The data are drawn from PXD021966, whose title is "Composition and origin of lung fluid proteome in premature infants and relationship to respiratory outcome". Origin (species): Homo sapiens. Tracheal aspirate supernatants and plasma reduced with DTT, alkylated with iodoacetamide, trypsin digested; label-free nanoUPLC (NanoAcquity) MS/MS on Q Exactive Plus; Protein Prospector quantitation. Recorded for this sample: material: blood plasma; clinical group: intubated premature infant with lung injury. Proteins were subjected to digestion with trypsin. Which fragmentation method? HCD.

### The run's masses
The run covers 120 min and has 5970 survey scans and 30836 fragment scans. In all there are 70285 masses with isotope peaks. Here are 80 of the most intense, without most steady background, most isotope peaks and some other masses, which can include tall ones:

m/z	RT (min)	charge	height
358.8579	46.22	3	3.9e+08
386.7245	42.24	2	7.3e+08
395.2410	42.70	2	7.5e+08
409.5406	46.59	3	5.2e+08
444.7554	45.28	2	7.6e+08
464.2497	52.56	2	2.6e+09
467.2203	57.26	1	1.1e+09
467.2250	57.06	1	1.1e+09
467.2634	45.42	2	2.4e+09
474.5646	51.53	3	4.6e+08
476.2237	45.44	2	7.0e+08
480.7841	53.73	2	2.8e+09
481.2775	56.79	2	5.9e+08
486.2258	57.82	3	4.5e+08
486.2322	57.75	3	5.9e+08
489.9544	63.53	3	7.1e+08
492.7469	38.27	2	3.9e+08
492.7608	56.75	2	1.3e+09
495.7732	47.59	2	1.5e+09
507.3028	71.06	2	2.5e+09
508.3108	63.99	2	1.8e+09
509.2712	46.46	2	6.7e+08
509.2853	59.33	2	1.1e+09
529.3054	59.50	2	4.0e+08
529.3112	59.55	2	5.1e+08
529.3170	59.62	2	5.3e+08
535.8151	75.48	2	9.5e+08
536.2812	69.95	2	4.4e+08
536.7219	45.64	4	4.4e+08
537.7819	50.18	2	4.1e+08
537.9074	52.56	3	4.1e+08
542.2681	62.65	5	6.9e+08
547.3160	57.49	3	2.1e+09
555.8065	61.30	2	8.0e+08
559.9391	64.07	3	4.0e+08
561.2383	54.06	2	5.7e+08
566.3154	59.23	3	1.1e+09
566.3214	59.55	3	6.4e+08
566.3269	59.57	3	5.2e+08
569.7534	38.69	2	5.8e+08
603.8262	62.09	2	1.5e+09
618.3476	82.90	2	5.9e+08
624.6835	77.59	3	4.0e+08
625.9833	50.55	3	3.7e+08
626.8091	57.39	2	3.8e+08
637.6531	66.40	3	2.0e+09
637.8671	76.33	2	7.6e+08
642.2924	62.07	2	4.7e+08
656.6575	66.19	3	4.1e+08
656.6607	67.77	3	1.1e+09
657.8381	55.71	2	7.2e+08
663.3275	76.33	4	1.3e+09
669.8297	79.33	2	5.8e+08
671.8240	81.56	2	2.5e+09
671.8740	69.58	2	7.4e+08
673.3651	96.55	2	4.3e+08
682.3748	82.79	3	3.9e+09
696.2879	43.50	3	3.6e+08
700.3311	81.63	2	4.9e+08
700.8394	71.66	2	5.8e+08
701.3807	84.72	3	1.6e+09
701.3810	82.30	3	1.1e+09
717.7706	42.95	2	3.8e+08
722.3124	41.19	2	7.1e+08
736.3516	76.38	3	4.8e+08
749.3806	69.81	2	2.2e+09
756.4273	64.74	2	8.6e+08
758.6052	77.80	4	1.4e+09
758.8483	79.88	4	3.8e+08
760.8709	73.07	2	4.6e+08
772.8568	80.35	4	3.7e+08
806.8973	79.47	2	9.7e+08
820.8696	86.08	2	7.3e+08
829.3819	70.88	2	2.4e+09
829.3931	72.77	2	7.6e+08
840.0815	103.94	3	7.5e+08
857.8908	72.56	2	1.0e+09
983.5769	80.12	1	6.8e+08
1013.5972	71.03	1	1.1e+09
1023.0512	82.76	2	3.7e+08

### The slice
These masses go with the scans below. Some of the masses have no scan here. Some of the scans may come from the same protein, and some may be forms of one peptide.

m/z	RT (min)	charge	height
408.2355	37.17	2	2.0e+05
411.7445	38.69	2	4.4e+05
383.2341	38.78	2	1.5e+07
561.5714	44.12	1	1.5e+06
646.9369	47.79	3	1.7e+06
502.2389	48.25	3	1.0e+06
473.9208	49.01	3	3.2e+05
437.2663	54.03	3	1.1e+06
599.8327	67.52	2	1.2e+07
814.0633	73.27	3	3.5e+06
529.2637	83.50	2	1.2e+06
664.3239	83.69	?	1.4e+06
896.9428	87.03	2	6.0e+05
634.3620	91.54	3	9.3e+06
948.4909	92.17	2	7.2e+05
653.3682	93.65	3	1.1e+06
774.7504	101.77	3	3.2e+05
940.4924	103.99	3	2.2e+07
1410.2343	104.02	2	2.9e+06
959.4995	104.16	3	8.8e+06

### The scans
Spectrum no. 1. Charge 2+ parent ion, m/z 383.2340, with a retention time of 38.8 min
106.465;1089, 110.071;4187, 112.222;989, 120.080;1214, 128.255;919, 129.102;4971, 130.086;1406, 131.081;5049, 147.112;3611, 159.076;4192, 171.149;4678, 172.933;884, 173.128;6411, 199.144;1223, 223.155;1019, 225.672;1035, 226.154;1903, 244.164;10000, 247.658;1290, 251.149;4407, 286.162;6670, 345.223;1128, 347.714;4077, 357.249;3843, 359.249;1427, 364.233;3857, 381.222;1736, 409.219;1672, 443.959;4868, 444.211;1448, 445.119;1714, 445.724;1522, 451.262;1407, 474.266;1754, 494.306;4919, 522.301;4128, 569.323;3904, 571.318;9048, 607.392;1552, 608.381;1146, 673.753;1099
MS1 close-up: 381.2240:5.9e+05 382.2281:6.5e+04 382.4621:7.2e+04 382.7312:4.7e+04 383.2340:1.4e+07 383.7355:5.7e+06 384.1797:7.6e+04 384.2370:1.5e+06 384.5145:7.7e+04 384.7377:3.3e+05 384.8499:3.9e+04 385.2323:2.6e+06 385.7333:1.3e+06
Peak identities: 110.071 is imm. H | 129.102 is y1-H2O | 130.086 is y1-NH3 | 147.112 is y1 | 223.155 is a2 | 226.154 is y2-H2O | 244.164 is y2 | 251.149 is b2 | 357.249 is y3 | 381.222 is a4 | 409.219 is b4 | 494.306 is a5 | 522.301 is b5
ID: LHGTLPK 0.95
From: C-C motif chemokine 27 (CCL27, Q9Y4X3)

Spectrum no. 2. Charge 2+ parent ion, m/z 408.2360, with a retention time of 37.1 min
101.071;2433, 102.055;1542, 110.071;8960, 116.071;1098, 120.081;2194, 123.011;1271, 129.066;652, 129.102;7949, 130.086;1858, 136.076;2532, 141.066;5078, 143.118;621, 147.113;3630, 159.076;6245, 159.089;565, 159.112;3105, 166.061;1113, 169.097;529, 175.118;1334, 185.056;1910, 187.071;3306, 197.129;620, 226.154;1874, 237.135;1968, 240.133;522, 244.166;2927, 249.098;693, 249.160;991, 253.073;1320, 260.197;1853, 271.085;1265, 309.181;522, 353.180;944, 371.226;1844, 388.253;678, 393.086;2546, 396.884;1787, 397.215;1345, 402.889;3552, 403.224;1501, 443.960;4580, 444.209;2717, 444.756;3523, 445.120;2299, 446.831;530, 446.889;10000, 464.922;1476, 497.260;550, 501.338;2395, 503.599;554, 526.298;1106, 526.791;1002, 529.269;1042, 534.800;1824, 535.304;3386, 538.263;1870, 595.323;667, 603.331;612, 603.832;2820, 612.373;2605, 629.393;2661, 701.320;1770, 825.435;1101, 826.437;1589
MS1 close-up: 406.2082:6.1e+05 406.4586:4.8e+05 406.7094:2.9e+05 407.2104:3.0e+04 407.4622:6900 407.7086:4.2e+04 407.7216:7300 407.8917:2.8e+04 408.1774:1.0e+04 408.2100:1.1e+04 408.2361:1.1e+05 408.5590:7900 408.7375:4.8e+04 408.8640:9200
Peak identities: 101.071 is imm. Q | 102.055 is imm. E | 129.102 is y1-H2O | 130.086 is y1-NH3 | 147.113 is y1 | 159.076 is a2 | 187.071 is b2 | 260.197 is y2 | 371.226 is y3-NH3 | 388.253 is y3 | 501.338 is y4 | 538.263 is b5-H2O | 612.373 is y5-NH3 | 629.393 is y5
ID: GEQIQLK 0.98
From: Complement C5 (C5, P01031)

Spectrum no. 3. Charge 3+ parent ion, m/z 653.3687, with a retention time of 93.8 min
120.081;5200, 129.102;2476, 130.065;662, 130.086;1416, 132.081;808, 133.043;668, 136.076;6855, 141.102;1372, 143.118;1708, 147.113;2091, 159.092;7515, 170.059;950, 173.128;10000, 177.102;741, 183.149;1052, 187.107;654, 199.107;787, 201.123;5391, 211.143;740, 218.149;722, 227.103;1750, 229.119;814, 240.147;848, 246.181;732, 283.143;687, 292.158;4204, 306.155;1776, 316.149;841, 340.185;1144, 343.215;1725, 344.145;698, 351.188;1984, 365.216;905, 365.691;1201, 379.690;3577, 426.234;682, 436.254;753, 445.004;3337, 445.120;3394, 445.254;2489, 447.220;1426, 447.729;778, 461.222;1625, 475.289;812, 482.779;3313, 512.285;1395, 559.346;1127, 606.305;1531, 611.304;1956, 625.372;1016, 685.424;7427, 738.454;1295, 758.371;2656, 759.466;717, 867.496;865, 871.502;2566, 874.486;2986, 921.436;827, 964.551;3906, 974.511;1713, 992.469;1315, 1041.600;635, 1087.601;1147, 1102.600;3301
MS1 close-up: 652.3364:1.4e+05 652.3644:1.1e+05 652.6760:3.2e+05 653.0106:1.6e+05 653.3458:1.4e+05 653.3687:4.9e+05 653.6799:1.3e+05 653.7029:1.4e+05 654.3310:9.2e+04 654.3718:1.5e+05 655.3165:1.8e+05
Peak identities: nothing assigned
ID: unassigned

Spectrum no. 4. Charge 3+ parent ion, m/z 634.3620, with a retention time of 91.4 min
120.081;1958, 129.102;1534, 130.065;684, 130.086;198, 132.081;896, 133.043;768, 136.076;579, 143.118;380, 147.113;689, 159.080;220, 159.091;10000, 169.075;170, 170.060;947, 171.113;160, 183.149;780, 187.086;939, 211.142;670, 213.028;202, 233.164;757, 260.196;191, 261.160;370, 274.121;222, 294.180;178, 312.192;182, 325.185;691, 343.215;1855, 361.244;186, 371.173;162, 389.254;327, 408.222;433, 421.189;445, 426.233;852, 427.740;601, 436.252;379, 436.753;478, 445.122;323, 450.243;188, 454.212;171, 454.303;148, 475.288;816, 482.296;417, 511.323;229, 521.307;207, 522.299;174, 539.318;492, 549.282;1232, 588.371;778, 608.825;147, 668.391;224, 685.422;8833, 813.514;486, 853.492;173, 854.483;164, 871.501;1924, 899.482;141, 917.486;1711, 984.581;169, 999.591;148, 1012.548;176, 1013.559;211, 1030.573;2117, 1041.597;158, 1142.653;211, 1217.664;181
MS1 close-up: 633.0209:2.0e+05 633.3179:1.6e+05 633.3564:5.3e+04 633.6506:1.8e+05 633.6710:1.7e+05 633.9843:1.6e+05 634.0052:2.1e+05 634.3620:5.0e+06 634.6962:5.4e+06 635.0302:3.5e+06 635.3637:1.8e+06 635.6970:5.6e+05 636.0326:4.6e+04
Peak identities: 120.081 is imm. F | 129.102 is y1-H2O | 130.086 is y1-NH3 | 133.043 is imm. C(cam) | 143.118 is internal GL-CO | 147.113 is y1 | 159.091 is imm. W | 171.113 is internal GL | 183.149 is internal PL-CO | 211.142 is internal PL | 233.164 is internal FI-CO | 260.196 is y2 | 261.160 is internal FI | 274.121 is internal IC(+57.02) | 294.180 is internal PLT-H2O | 312.192 is internal PLT | 325.185 is internal PIN | 343.215 is y6++ | 361.244 is y3 | 371.173 is internal IC(+57.02)P | 389.254 is b3 | 421.189 is internal FIC(+57.02) | 426.233 is internal PINT | 427.740 is y7-NH3++ | 436.252 is y7++ | 450.243 is b8-H2O++ | 475.288 is y4 | 482.296 is internal PLTGL | 521.307 is y9++ | 539.318 is internal PINTL | 549.282 is b4 | 588.371 is y5 | 608.825 is b10++ | 668.391 is y6-NH3 | 685.422 is y6 | 853.492 is y7-H2O | 854.483 is y7-NH3 | 871.501 is y7 | 899.482 is b8-H2O | 917.486 is b8 | 984.581 is y8 | 1030.573 is b9 | 1041.597 is y9 | 1142.653 is y10
ID: KFIC(+57.02)PLTGLWPINTLK 0.99
From: Beta-2-glycoprotein 1 (APOH, P02749)

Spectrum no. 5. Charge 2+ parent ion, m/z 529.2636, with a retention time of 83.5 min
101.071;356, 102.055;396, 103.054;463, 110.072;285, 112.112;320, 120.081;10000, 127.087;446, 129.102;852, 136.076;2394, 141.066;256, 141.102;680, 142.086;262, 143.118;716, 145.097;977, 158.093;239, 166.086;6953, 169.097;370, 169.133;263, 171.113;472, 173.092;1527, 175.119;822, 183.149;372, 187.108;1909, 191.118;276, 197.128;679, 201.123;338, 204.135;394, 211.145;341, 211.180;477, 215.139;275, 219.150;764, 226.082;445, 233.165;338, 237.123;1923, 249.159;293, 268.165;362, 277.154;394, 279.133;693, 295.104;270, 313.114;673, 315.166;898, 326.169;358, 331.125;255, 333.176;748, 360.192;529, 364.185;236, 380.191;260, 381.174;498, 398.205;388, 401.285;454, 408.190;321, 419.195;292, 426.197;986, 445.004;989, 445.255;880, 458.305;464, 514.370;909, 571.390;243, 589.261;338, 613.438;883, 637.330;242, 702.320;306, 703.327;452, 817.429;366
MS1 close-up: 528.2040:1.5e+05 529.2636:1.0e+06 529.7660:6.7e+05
Peak identities: 102.055 is a1 | 120.081 is imm. F | 136.076 is imm. Y | 145.097 is internal TA-CO | 166.086 is y1 | 173.092 is internal TA | 197.128 is internal LT-H2O | 201.123 is internal SL | 215.139 is internal LT | 226.082 is b2-H2O | 237.123 is y2 | 249.159 is internal LY-CO | 277.154 is internal LY | 313.114 is b3-H2O | 315.166 is internal NSL | 331.125 is b3 | 364.185 is internal SLY | 426.197 is b4-H2O | 589.261 is b5-H2O | 703.327 is b6-NH3
ID: ENSLYLTAF 0.25 or other 0.75
From: Complement C5 (C5, P01031), if the peptide is right

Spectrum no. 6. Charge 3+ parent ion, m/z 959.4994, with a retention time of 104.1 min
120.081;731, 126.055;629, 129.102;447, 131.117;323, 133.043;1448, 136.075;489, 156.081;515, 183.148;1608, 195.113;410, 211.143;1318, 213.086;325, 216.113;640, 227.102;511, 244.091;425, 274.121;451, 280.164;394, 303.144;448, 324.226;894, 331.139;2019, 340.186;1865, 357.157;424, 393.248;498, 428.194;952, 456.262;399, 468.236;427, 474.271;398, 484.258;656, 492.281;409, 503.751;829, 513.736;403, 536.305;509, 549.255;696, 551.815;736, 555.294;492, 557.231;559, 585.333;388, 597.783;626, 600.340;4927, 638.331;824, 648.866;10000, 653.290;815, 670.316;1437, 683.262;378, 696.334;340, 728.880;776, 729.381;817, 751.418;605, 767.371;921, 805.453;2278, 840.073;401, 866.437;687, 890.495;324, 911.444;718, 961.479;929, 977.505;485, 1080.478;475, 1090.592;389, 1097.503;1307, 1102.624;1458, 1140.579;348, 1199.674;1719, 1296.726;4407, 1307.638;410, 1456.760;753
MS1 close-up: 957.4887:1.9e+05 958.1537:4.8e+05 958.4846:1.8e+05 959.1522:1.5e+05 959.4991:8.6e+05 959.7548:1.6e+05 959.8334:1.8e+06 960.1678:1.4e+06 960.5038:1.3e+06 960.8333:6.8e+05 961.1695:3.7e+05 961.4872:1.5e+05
Peak identities: 120.081 is imm. F | 133.043 is imm. C(cam) | 183.148 is internal LP-CO | 195.113 is internal PP | 211.143 is internal LP | 216.113 is a1 | 227.102 is internal PE | 274.121 is internal IC(+57.02) | 303.144 is a2 | 324.226 is internal PII | 331.139 is b2 | 340.186 is internal PEL | 357.157 is internal PVC(+57.02) | 428.194 is b3 | 484.258 is internal PIIC(+57.02) | 492.281 is internal PPPSI | 536.305 is internal PELPV | 551.815 is y10++ | 557.231 is b4 | 600.340 is y11++ | 638.331 is internal PVC(+57.02)API | 648.866 is y12++ | 670.316 is b5 | 696.334 is internal PELPVC(+57.02) | 728.880 is y13++ | 729.381 is y13++ iso1 | 767.371 is b6 | 805.453 is y7 | 866.437 is b7 | 890.495 is y16++ | 1097.503 is b9 | 1102.624 is y10 | 1199.674 is y11 | 1296.726 is y12 | 1307.638 is b11 | 1456.760 is y13
ID: (+57.02)-WSPELPVC(+57.02)APIIC(+57.02)PPPSIPTFATLR 0.70 or other 0.30
From: Beta-2-glycoprotein 1 (APOH, P02749), if the peptide is right

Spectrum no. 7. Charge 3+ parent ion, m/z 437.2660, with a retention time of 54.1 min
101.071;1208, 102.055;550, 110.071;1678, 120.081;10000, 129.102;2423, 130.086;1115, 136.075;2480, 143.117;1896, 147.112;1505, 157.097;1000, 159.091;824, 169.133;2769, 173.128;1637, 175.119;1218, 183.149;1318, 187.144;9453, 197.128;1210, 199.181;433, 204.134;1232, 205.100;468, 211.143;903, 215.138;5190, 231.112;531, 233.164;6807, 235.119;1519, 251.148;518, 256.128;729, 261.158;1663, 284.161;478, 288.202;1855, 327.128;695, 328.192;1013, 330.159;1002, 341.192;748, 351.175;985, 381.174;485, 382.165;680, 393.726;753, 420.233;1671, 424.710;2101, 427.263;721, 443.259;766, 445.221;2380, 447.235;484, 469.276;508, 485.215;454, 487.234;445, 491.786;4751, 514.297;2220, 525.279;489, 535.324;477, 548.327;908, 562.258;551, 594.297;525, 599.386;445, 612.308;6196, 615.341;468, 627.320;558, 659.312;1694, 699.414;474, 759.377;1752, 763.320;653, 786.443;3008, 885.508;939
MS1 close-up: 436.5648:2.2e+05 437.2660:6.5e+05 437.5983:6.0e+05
Peak identities: 102.055 is imm. E | 175.119 is y1 | 187.144 is a2 | 197.128 is b2-H2O | 215.138 is b2 | 284.161 is internal PVS | 288.202 is y2 | 328.192 is y8+++ | 393.726 is y6++ | 443.259 is y7++ | 469.276 is internal PVSK(+57.02) | 491.786 is y8++ | 514.297 is y4 | 548.327 is y9++ | 699.414 is y5 | 786.443 is y6 | 885.508 is y7
ID: TLLPVSK(+57.02)PEIR 0.90
From: Complement C5 (C5, P01031)

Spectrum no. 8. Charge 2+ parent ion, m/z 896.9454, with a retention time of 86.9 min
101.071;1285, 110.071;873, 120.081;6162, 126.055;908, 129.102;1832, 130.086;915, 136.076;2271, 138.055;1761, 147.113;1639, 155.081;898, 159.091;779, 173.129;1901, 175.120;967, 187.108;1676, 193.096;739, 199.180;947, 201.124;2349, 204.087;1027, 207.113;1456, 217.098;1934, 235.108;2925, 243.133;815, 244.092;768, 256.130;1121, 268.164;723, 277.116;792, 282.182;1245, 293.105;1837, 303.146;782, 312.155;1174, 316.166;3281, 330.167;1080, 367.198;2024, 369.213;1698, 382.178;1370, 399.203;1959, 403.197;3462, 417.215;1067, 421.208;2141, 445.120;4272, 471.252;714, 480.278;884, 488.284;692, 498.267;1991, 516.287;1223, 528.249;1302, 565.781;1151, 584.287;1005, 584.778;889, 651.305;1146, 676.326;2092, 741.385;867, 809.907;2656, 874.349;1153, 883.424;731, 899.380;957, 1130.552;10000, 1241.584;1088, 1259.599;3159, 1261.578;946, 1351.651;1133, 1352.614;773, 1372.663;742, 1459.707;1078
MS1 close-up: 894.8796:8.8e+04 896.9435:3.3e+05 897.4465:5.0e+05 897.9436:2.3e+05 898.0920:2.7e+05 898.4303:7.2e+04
Peak identities: 120.081 is imm. F | 129.102 is y1-H2O | 130.086 is y1-NH3 | 136.076 is imm. Y | 147.113 is y1 | 173.129 is internal SI-CO | 187.108 is internal SV | 201.124 is internal SI | 207.113 is a2 | 217.098 is b2-H2O | 235.108 is b2 | 243.133 is internal IE | 312.155 is internal SIE-H2O | 316.166 is b3-H2O | 330.167 is internal SIE | 367.198 is y3 | 403.197 is b4-H2O | 421.208 is b4 | 480.278 is y4 | 516.287 is b5-H2O | 565.781 is y9++ | 741.385 is y6 | 1130.552 is y9 | 1241.584 is y10-H2O | 1259.599 is y10 | 1372.663 is y11 | 1459.707 is y12
ID: FSVSIEPEYNFIGYK 0.99
From: Complement C5 (C5, P01031)

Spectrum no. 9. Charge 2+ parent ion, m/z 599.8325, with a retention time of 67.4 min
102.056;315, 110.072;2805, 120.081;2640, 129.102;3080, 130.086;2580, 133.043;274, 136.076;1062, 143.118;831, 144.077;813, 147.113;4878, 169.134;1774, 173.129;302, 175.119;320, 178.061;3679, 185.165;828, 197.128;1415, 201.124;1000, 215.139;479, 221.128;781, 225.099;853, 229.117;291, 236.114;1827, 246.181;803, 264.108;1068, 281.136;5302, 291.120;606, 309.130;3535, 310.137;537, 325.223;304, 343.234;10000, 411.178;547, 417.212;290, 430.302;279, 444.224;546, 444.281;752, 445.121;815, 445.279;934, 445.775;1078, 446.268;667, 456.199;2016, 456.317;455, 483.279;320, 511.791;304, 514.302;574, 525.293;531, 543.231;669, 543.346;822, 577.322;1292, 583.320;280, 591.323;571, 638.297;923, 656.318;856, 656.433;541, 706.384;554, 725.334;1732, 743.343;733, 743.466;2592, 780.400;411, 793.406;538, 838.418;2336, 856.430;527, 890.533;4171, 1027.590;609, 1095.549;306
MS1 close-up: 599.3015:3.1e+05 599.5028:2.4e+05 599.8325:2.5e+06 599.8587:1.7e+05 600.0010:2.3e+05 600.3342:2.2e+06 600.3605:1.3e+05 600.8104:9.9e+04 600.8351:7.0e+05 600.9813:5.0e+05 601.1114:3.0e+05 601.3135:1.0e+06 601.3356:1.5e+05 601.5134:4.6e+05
Peak identities: 102.056 is imm. E | 110.072 is imm. H | 120.081 is imm. F | 129.102 is y1-H2O | 130.086 is y1-NH3 | 147.113 is y1 | 225.099 is b2 | 246.181 is y2 | 325.223 is y3-H2O | 343.234 is y3 | 456.317 is y4 | 591.323 is precursor-NH3++ | 725.334 is b6-H2O | 743.343 is b6 | 838.418 is b7-H2O | 856.430 is b7
ID: HSFKENIPVK 0.99
From: Synaptonemal complex protein 2 (SYCP2, Q9BX26)

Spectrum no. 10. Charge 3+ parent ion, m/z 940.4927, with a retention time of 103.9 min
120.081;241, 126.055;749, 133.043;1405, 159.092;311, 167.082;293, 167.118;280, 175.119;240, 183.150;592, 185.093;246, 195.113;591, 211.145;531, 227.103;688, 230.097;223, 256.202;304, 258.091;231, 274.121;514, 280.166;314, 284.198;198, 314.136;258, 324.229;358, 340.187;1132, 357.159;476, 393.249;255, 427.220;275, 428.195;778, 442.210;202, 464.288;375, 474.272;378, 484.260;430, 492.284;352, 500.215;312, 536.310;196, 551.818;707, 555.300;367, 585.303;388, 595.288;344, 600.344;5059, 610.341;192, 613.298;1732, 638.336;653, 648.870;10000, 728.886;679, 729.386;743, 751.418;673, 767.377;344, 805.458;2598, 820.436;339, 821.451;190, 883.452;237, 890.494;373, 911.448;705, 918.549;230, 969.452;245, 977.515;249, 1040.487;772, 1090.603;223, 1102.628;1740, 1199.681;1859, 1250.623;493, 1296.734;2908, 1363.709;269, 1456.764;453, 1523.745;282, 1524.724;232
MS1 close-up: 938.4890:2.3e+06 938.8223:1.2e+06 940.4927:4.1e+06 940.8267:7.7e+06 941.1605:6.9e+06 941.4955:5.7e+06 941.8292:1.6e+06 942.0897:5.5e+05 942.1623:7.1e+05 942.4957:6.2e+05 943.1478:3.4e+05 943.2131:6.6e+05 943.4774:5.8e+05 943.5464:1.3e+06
Peak identities: 120.081 is imm. F | 133.043 is imm. C(cam) | 159.092 is imm. W | 167.082 is internal SP-H2O | 167.118 is internal PP-CO | 175.119 is y1 | 183.150 is internal LP-CO | 185.093 is internal SP | 195.113 is internal PP | 211.145 is internal LP | 227.103 is internal PE | 230.097 is internal C(+57.02)P-CO | 258.091 is internal C(+57.02)P | 274.121 is b2 | 314.136 is internal SPE | 324.229 is internal PII | 340.187 is internal PEL | 357.159 is internal PVC(+57.02) | 427.220 is internal SPEL | 428.195 is internal PVC(+57.02)A | 442.210 is internal C(+57.02)API | 484.260 is internal PIIC(+57.02) | 492.284 is internal PPPSI | 500.215 is b4 | 536.310 is internal PELPV | 551.818 is y10++ | 585.303 is a5 | 595.288 is b5-H2O | 600.344 is y11++ | 613.298 is b5 | 638.336 is internal PVC(+57.02)API | 648.870 is y12++ | 728.886 is y13++ | 729.386 is y13++ iso1 | 805.458 is y7 | 890.494 is y16++ | 918.549 is y8 | 969.452 is b8 | 1040.487 is b9 | 1102.628 is y10 | 1199.681 is y11 | 1250.623 is b11 | 1296.734 is y12 | 1363.709 is b12 | 1456.764 is y13 | 1523.745 is b13
ID: WSPELPVC(+57.02)APIIC(+57.02)PPPSIPTFATLR 0.99
From: Beta-2-glycoprotein 1 (APOH, P02749)

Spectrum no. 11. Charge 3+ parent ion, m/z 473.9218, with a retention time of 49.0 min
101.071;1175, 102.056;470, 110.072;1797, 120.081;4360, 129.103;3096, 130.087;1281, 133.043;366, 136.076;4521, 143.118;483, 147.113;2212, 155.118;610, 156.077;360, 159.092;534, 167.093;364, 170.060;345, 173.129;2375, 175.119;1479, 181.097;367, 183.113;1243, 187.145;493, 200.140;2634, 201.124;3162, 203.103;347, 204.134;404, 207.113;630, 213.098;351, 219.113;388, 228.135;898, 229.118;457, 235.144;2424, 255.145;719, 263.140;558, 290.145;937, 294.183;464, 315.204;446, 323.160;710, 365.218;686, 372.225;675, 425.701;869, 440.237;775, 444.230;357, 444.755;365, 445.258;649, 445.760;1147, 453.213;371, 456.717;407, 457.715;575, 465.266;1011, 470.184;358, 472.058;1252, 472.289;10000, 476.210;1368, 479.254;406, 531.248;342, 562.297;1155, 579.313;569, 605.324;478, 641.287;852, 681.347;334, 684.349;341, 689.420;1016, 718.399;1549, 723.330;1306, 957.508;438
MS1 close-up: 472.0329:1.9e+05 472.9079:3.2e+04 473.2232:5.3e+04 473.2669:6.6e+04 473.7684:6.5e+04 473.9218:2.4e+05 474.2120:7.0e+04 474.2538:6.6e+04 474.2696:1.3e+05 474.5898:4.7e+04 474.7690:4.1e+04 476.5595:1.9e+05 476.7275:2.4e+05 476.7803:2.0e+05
Peak identities: 129.103 is y1-H2O | 130.087 is y1-NH3 | 136.076 is imm. Y | 147.113 is y1 | 200.140 is y2-H2O | 201.124 is y2-NH3 | 235.144 is a2 | 263.140 is b2 | 315.204 is y3 | 479.254 is y8++ | 579.313 is y10++ | 957.508 is y8
ID: VYSLND(+57.02)DLKPAK 0.15 or VYSLNDD(+57.02)LKPAK 0.15 or VYSLNDDLK(+57.02)PAK 0.10 or other 0.60
Same sequence; the site is what is uncertain.
From: Complement C5 (C5, P01031), if the peptide is right

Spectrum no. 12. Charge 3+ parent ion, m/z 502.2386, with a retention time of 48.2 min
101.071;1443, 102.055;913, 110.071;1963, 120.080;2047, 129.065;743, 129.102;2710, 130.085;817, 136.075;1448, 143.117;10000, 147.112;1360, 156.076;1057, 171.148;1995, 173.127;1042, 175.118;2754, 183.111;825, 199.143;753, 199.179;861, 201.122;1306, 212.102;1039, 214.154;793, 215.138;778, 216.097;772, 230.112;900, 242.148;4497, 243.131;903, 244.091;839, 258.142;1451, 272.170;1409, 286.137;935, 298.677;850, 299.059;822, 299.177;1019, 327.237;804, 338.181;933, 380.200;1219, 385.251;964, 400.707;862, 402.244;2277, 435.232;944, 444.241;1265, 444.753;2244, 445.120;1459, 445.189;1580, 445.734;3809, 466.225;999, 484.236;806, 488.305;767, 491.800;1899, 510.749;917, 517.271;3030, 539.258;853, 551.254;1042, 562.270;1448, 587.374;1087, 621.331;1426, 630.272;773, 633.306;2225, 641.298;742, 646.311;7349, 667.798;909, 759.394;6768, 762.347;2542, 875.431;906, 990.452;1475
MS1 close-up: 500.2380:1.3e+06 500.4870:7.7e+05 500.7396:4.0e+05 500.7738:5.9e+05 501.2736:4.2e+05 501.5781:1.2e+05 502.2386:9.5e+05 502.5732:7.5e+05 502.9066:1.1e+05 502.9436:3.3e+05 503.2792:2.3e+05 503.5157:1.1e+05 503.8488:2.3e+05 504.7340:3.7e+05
Peak identities: 101.071 is imm. Q | 102.055 is imm. E | 110.071 is imm. H | 136.075 is imm. Y | 143.117 is a1 | 175.118 is y1 | 258.142 is a2 | 286.137 is b2 | 338.181 is y2 | 562.270 is y4 | 630.272 is b5 | 633.306 is y5 | 667.798 is y11++ | 762.347 is y6 | 875.431 is y7 | 990.452 is y8
ID: (+57.02)-IDTQDIEASHYR 0.85 or other 0.15
From: Complement C5 (C5, P01031)

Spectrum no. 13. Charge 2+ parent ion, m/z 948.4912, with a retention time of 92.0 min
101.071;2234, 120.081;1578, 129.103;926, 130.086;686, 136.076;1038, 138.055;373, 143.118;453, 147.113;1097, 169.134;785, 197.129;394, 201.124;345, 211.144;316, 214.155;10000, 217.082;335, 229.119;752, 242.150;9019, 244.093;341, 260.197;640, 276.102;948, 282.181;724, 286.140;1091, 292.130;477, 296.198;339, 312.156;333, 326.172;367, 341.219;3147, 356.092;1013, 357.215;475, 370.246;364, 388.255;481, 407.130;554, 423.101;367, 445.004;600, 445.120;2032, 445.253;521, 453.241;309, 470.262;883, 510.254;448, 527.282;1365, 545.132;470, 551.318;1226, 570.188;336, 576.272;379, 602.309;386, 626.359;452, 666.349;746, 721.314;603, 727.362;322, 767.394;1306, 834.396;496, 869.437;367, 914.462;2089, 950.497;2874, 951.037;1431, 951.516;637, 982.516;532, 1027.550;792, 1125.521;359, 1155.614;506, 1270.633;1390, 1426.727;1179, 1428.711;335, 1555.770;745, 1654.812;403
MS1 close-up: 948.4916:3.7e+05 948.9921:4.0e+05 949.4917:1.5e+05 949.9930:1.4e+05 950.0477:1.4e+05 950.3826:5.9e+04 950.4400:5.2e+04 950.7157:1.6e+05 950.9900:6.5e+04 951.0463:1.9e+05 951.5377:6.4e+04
Peak identities: 101.071 is a1 | 120.081 is imm. F | 129.103 is y1-H2O | 130.086 is y1-NH3 | 136.076 is imm. Y | 147.113 is y1 | 201.124 is internal VE-CO | 214.155 is a2 | 217.082 is internal TD | 229.119 is internal VE | 242.150 is b2 | 244.093 is internal DQ | 260.197 is y2 | 286.140 is internal VEG | 292.130 is internal YQ | 341.219 is b3 | 370.246 is y3-H2O | 388.255 is y3 | 470.262 is b4 | 527.282 is b5 | 551.318 is y4 | 626.359 is b6 | 666.349 is y5 | 767.394 is y6 | 869.437 is b8 | 914.462 is y7 | 982.516 is b9 | 1027.550 is y8 | 1155.614 is y9 | 1270.633 is y10 | 1426.727 is y12 | 1555.770 is y13
ID: (+57.02)-ALVEGVDQLFTDYQIK 0.70 or other 0.30
From: Complement C5 (C5, P01031), if the peptide is right

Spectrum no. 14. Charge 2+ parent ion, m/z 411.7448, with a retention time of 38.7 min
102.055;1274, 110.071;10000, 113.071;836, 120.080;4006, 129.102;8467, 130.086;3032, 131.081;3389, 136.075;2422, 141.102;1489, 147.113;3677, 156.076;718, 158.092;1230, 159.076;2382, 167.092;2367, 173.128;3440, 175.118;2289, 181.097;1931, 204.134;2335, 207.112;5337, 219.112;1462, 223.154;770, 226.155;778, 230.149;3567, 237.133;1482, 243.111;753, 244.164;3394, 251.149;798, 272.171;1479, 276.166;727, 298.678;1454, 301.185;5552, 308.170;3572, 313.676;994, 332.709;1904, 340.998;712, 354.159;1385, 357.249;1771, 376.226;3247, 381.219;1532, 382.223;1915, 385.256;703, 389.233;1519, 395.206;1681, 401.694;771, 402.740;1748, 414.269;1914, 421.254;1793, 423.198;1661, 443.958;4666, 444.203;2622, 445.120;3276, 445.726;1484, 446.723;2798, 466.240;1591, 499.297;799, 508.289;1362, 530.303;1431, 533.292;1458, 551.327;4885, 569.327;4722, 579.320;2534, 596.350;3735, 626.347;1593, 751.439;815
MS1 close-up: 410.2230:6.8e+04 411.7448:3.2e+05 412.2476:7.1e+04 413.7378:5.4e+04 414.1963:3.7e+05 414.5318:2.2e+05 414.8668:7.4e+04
Peak identities: nothing assigned
ID: no confident match

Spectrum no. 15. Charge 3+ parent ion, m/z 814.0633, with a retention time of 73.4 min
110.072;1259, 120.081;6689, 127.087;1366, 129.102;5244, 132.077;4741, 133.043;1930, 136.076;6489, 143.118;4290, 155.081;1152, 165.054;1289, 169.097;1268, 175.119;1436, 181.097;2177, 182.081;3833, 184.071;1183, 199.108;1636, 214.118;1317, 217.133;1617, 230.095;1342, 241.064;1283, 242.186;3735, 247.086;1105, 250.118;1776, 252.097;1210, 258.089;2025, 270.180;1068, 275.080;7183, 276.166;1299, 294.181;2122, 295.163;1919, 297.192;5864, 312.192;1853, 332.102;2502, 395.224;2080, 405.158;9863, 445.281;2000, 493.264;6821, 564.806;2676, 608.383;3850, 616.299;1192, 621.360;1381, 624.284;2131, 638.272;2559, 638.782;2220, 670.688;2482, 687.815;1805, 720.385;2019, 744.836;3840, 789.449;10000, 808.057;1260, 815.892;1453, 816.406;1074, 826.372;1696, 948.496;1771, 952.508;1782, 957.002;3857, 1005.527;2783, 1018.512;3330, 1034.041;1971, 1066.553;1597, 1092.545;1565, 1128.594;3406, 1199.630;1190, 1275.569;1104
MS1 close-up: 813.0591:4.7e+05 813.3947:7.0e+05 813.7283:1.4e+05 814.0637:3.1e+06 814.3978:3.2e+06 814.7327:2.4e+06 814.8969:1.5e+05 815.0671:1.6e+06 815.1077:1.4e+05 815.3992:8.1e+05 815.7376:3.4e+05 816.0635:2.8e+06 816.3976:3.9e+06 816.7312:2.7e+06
Peak identities: 120.081 is imm. F | 133.043 is a1 | 136.076 is imm. Y | 169.097 is internal PA | 181.097 is internal PT-H2O | 182.081 is y1 | 199.108 is internal PT | 214.118 is internal VN | 230.095 is a2 | 258.089 is b2 | 294.181 is internal PTL-H2O | 295.163 is y2 | 297.192 is internal PAK | 312.192 is internal PTL | 395.224 is y7++ | 405.158 is b3 | 493.264 is y4 | 621.360 is y5 | 638.272 is b11++ | 687.815 is b12++ | 744.836 is b13++ | 789.449 is y7 | 808.057 is precursor-H2O+++ | 826.372 is b14++ | 952.508 is y8 | 1018.512 is y18++ | 1066.553 is y9 | 1275.569 is b11
ID: C(+57.02)PFPSRPDNGFVNYPAKPTLY 0.99
From: Beta-2-glycoprotein 1 (APOH, P02749)

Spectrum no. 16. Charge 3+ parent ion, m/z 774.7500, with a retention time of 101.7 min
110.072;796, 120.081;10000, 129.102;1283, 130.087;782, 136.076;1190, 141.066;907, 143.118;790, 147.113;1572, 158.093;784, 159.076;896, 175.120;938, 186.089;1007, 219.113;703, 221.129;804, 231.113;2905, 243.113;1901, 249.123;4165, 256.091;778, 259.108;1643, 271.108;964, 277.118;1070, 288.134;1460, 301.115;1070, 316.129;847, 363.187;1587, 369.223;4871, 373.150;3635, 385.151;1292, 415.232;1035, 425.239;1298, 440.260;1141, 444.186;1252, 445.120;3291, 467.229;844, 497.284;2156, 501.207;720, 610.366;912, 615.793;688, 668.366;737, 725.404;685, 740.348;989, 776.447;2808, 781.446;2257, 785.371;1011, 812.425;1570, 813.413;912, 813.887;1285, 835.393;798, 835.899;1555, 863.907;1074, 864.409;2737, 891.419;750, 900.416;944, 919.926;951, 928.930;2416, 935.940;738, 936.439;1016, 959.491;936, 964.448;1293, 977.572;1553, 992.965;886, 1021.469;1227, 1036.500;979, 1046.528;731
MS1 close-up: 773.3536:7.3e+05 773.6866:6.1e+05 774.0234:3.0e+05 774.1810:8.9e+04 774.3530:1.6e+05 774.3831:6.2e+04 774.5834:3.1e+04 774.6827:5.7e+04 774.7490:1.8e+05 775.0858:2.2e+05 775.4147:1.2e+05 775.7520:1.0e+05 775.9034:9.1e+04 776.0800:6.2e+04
Peak identities: 120.081 is imm. F | 158.093 is y1-NH3 | 175.120 is y1 | 369.223 is y3 | 425.239 is internal PVLD | 440.260 is y4 | 497.284 is y5 | 610.366 is y6 | 668.366 is b6 | 725.404 is y7 | 781.446 is b7 | 812.425 is y8 | 959.491 is y9 | 977.572 is b9 | 1046.528 is y10
ID: TPVLEQLPVLDASFSDLGAPPR 0.99
From: Collagen alpha-2(XI) chain (COL11A2, P13942)

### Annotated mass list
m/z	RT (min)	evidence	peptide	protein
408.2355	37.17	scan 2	GEQIQLK	C5
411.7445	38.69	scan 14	unknown	-
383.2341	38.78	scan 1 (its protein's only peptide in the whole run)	LHGTLPK	CCL27 (rests on one peptide)
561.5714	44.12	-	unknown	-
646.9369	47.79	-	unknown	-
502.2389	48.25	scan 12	(+57.02)-IDTQDIEASHYR	C5
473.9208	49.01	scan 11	VYSLND(+57.02)DLKPAK (only a guess)	C5, if the peptide is right
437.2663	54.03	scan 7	TLLPVSK(+57.02)PEIR	C5
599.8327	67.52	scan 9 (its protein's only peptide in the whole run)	HSFKENIPVK	SYCP2 (rests on one peptide)
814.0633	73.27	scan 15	C(+57.02)PFPSRPDNGFVNYPAKPTLY	APOH
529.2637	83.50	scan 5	ENSLYLTAF (only a guess)	C5, if the peptide is right
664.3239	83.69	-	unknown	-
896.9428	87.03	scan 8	FSVSIEPEYNFIGYK	C5
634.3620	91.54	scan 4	KFIC(+57.02)PLTGLWPINTLK	APOH
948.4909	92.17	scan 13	(+57.02)-ALVEGVDQLFTDYQIK (uncertain)	C5, if the peptide is right
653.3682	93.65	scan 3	unknown	-
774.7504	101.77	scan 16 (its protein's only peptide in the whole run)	TPVLEQLPVLDASFSDLGAPPR	COL11A2 (rests on one peptide)
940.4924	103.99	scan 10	WSPELPVC(+57.02)APIIC(+57.02)PPPSIPTFATLR	APOH
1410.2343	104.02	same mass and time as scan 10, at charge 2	WSPELPVC(+57.02)APIIC(+57.02)PPPSIPTFATLR	APOH
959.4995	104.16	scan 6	(+57.02)-WSPELPVC(+57.02)APIIC(+57.02)PPPSIPTFATLR (uncertain)	APOH, if the peptide is right

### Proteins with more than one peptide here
- Scans 2, 7, 8 and 12: 4 peptides of Complement C5 (C5, P01031). These scans cover residues 227-241, 756-766, 836-842 and 1381-1392 of its 1676 residues. Scans 5, 11 and 13 may belong here too.
- Scans 4, 10 and 15: 3 peptides of Beta-2-glycoprotein 1 (APOH, P02749). These scans cover residues 63-78, 130-154 and 205-225 of its 345 residues. Scan 6 may belong here too.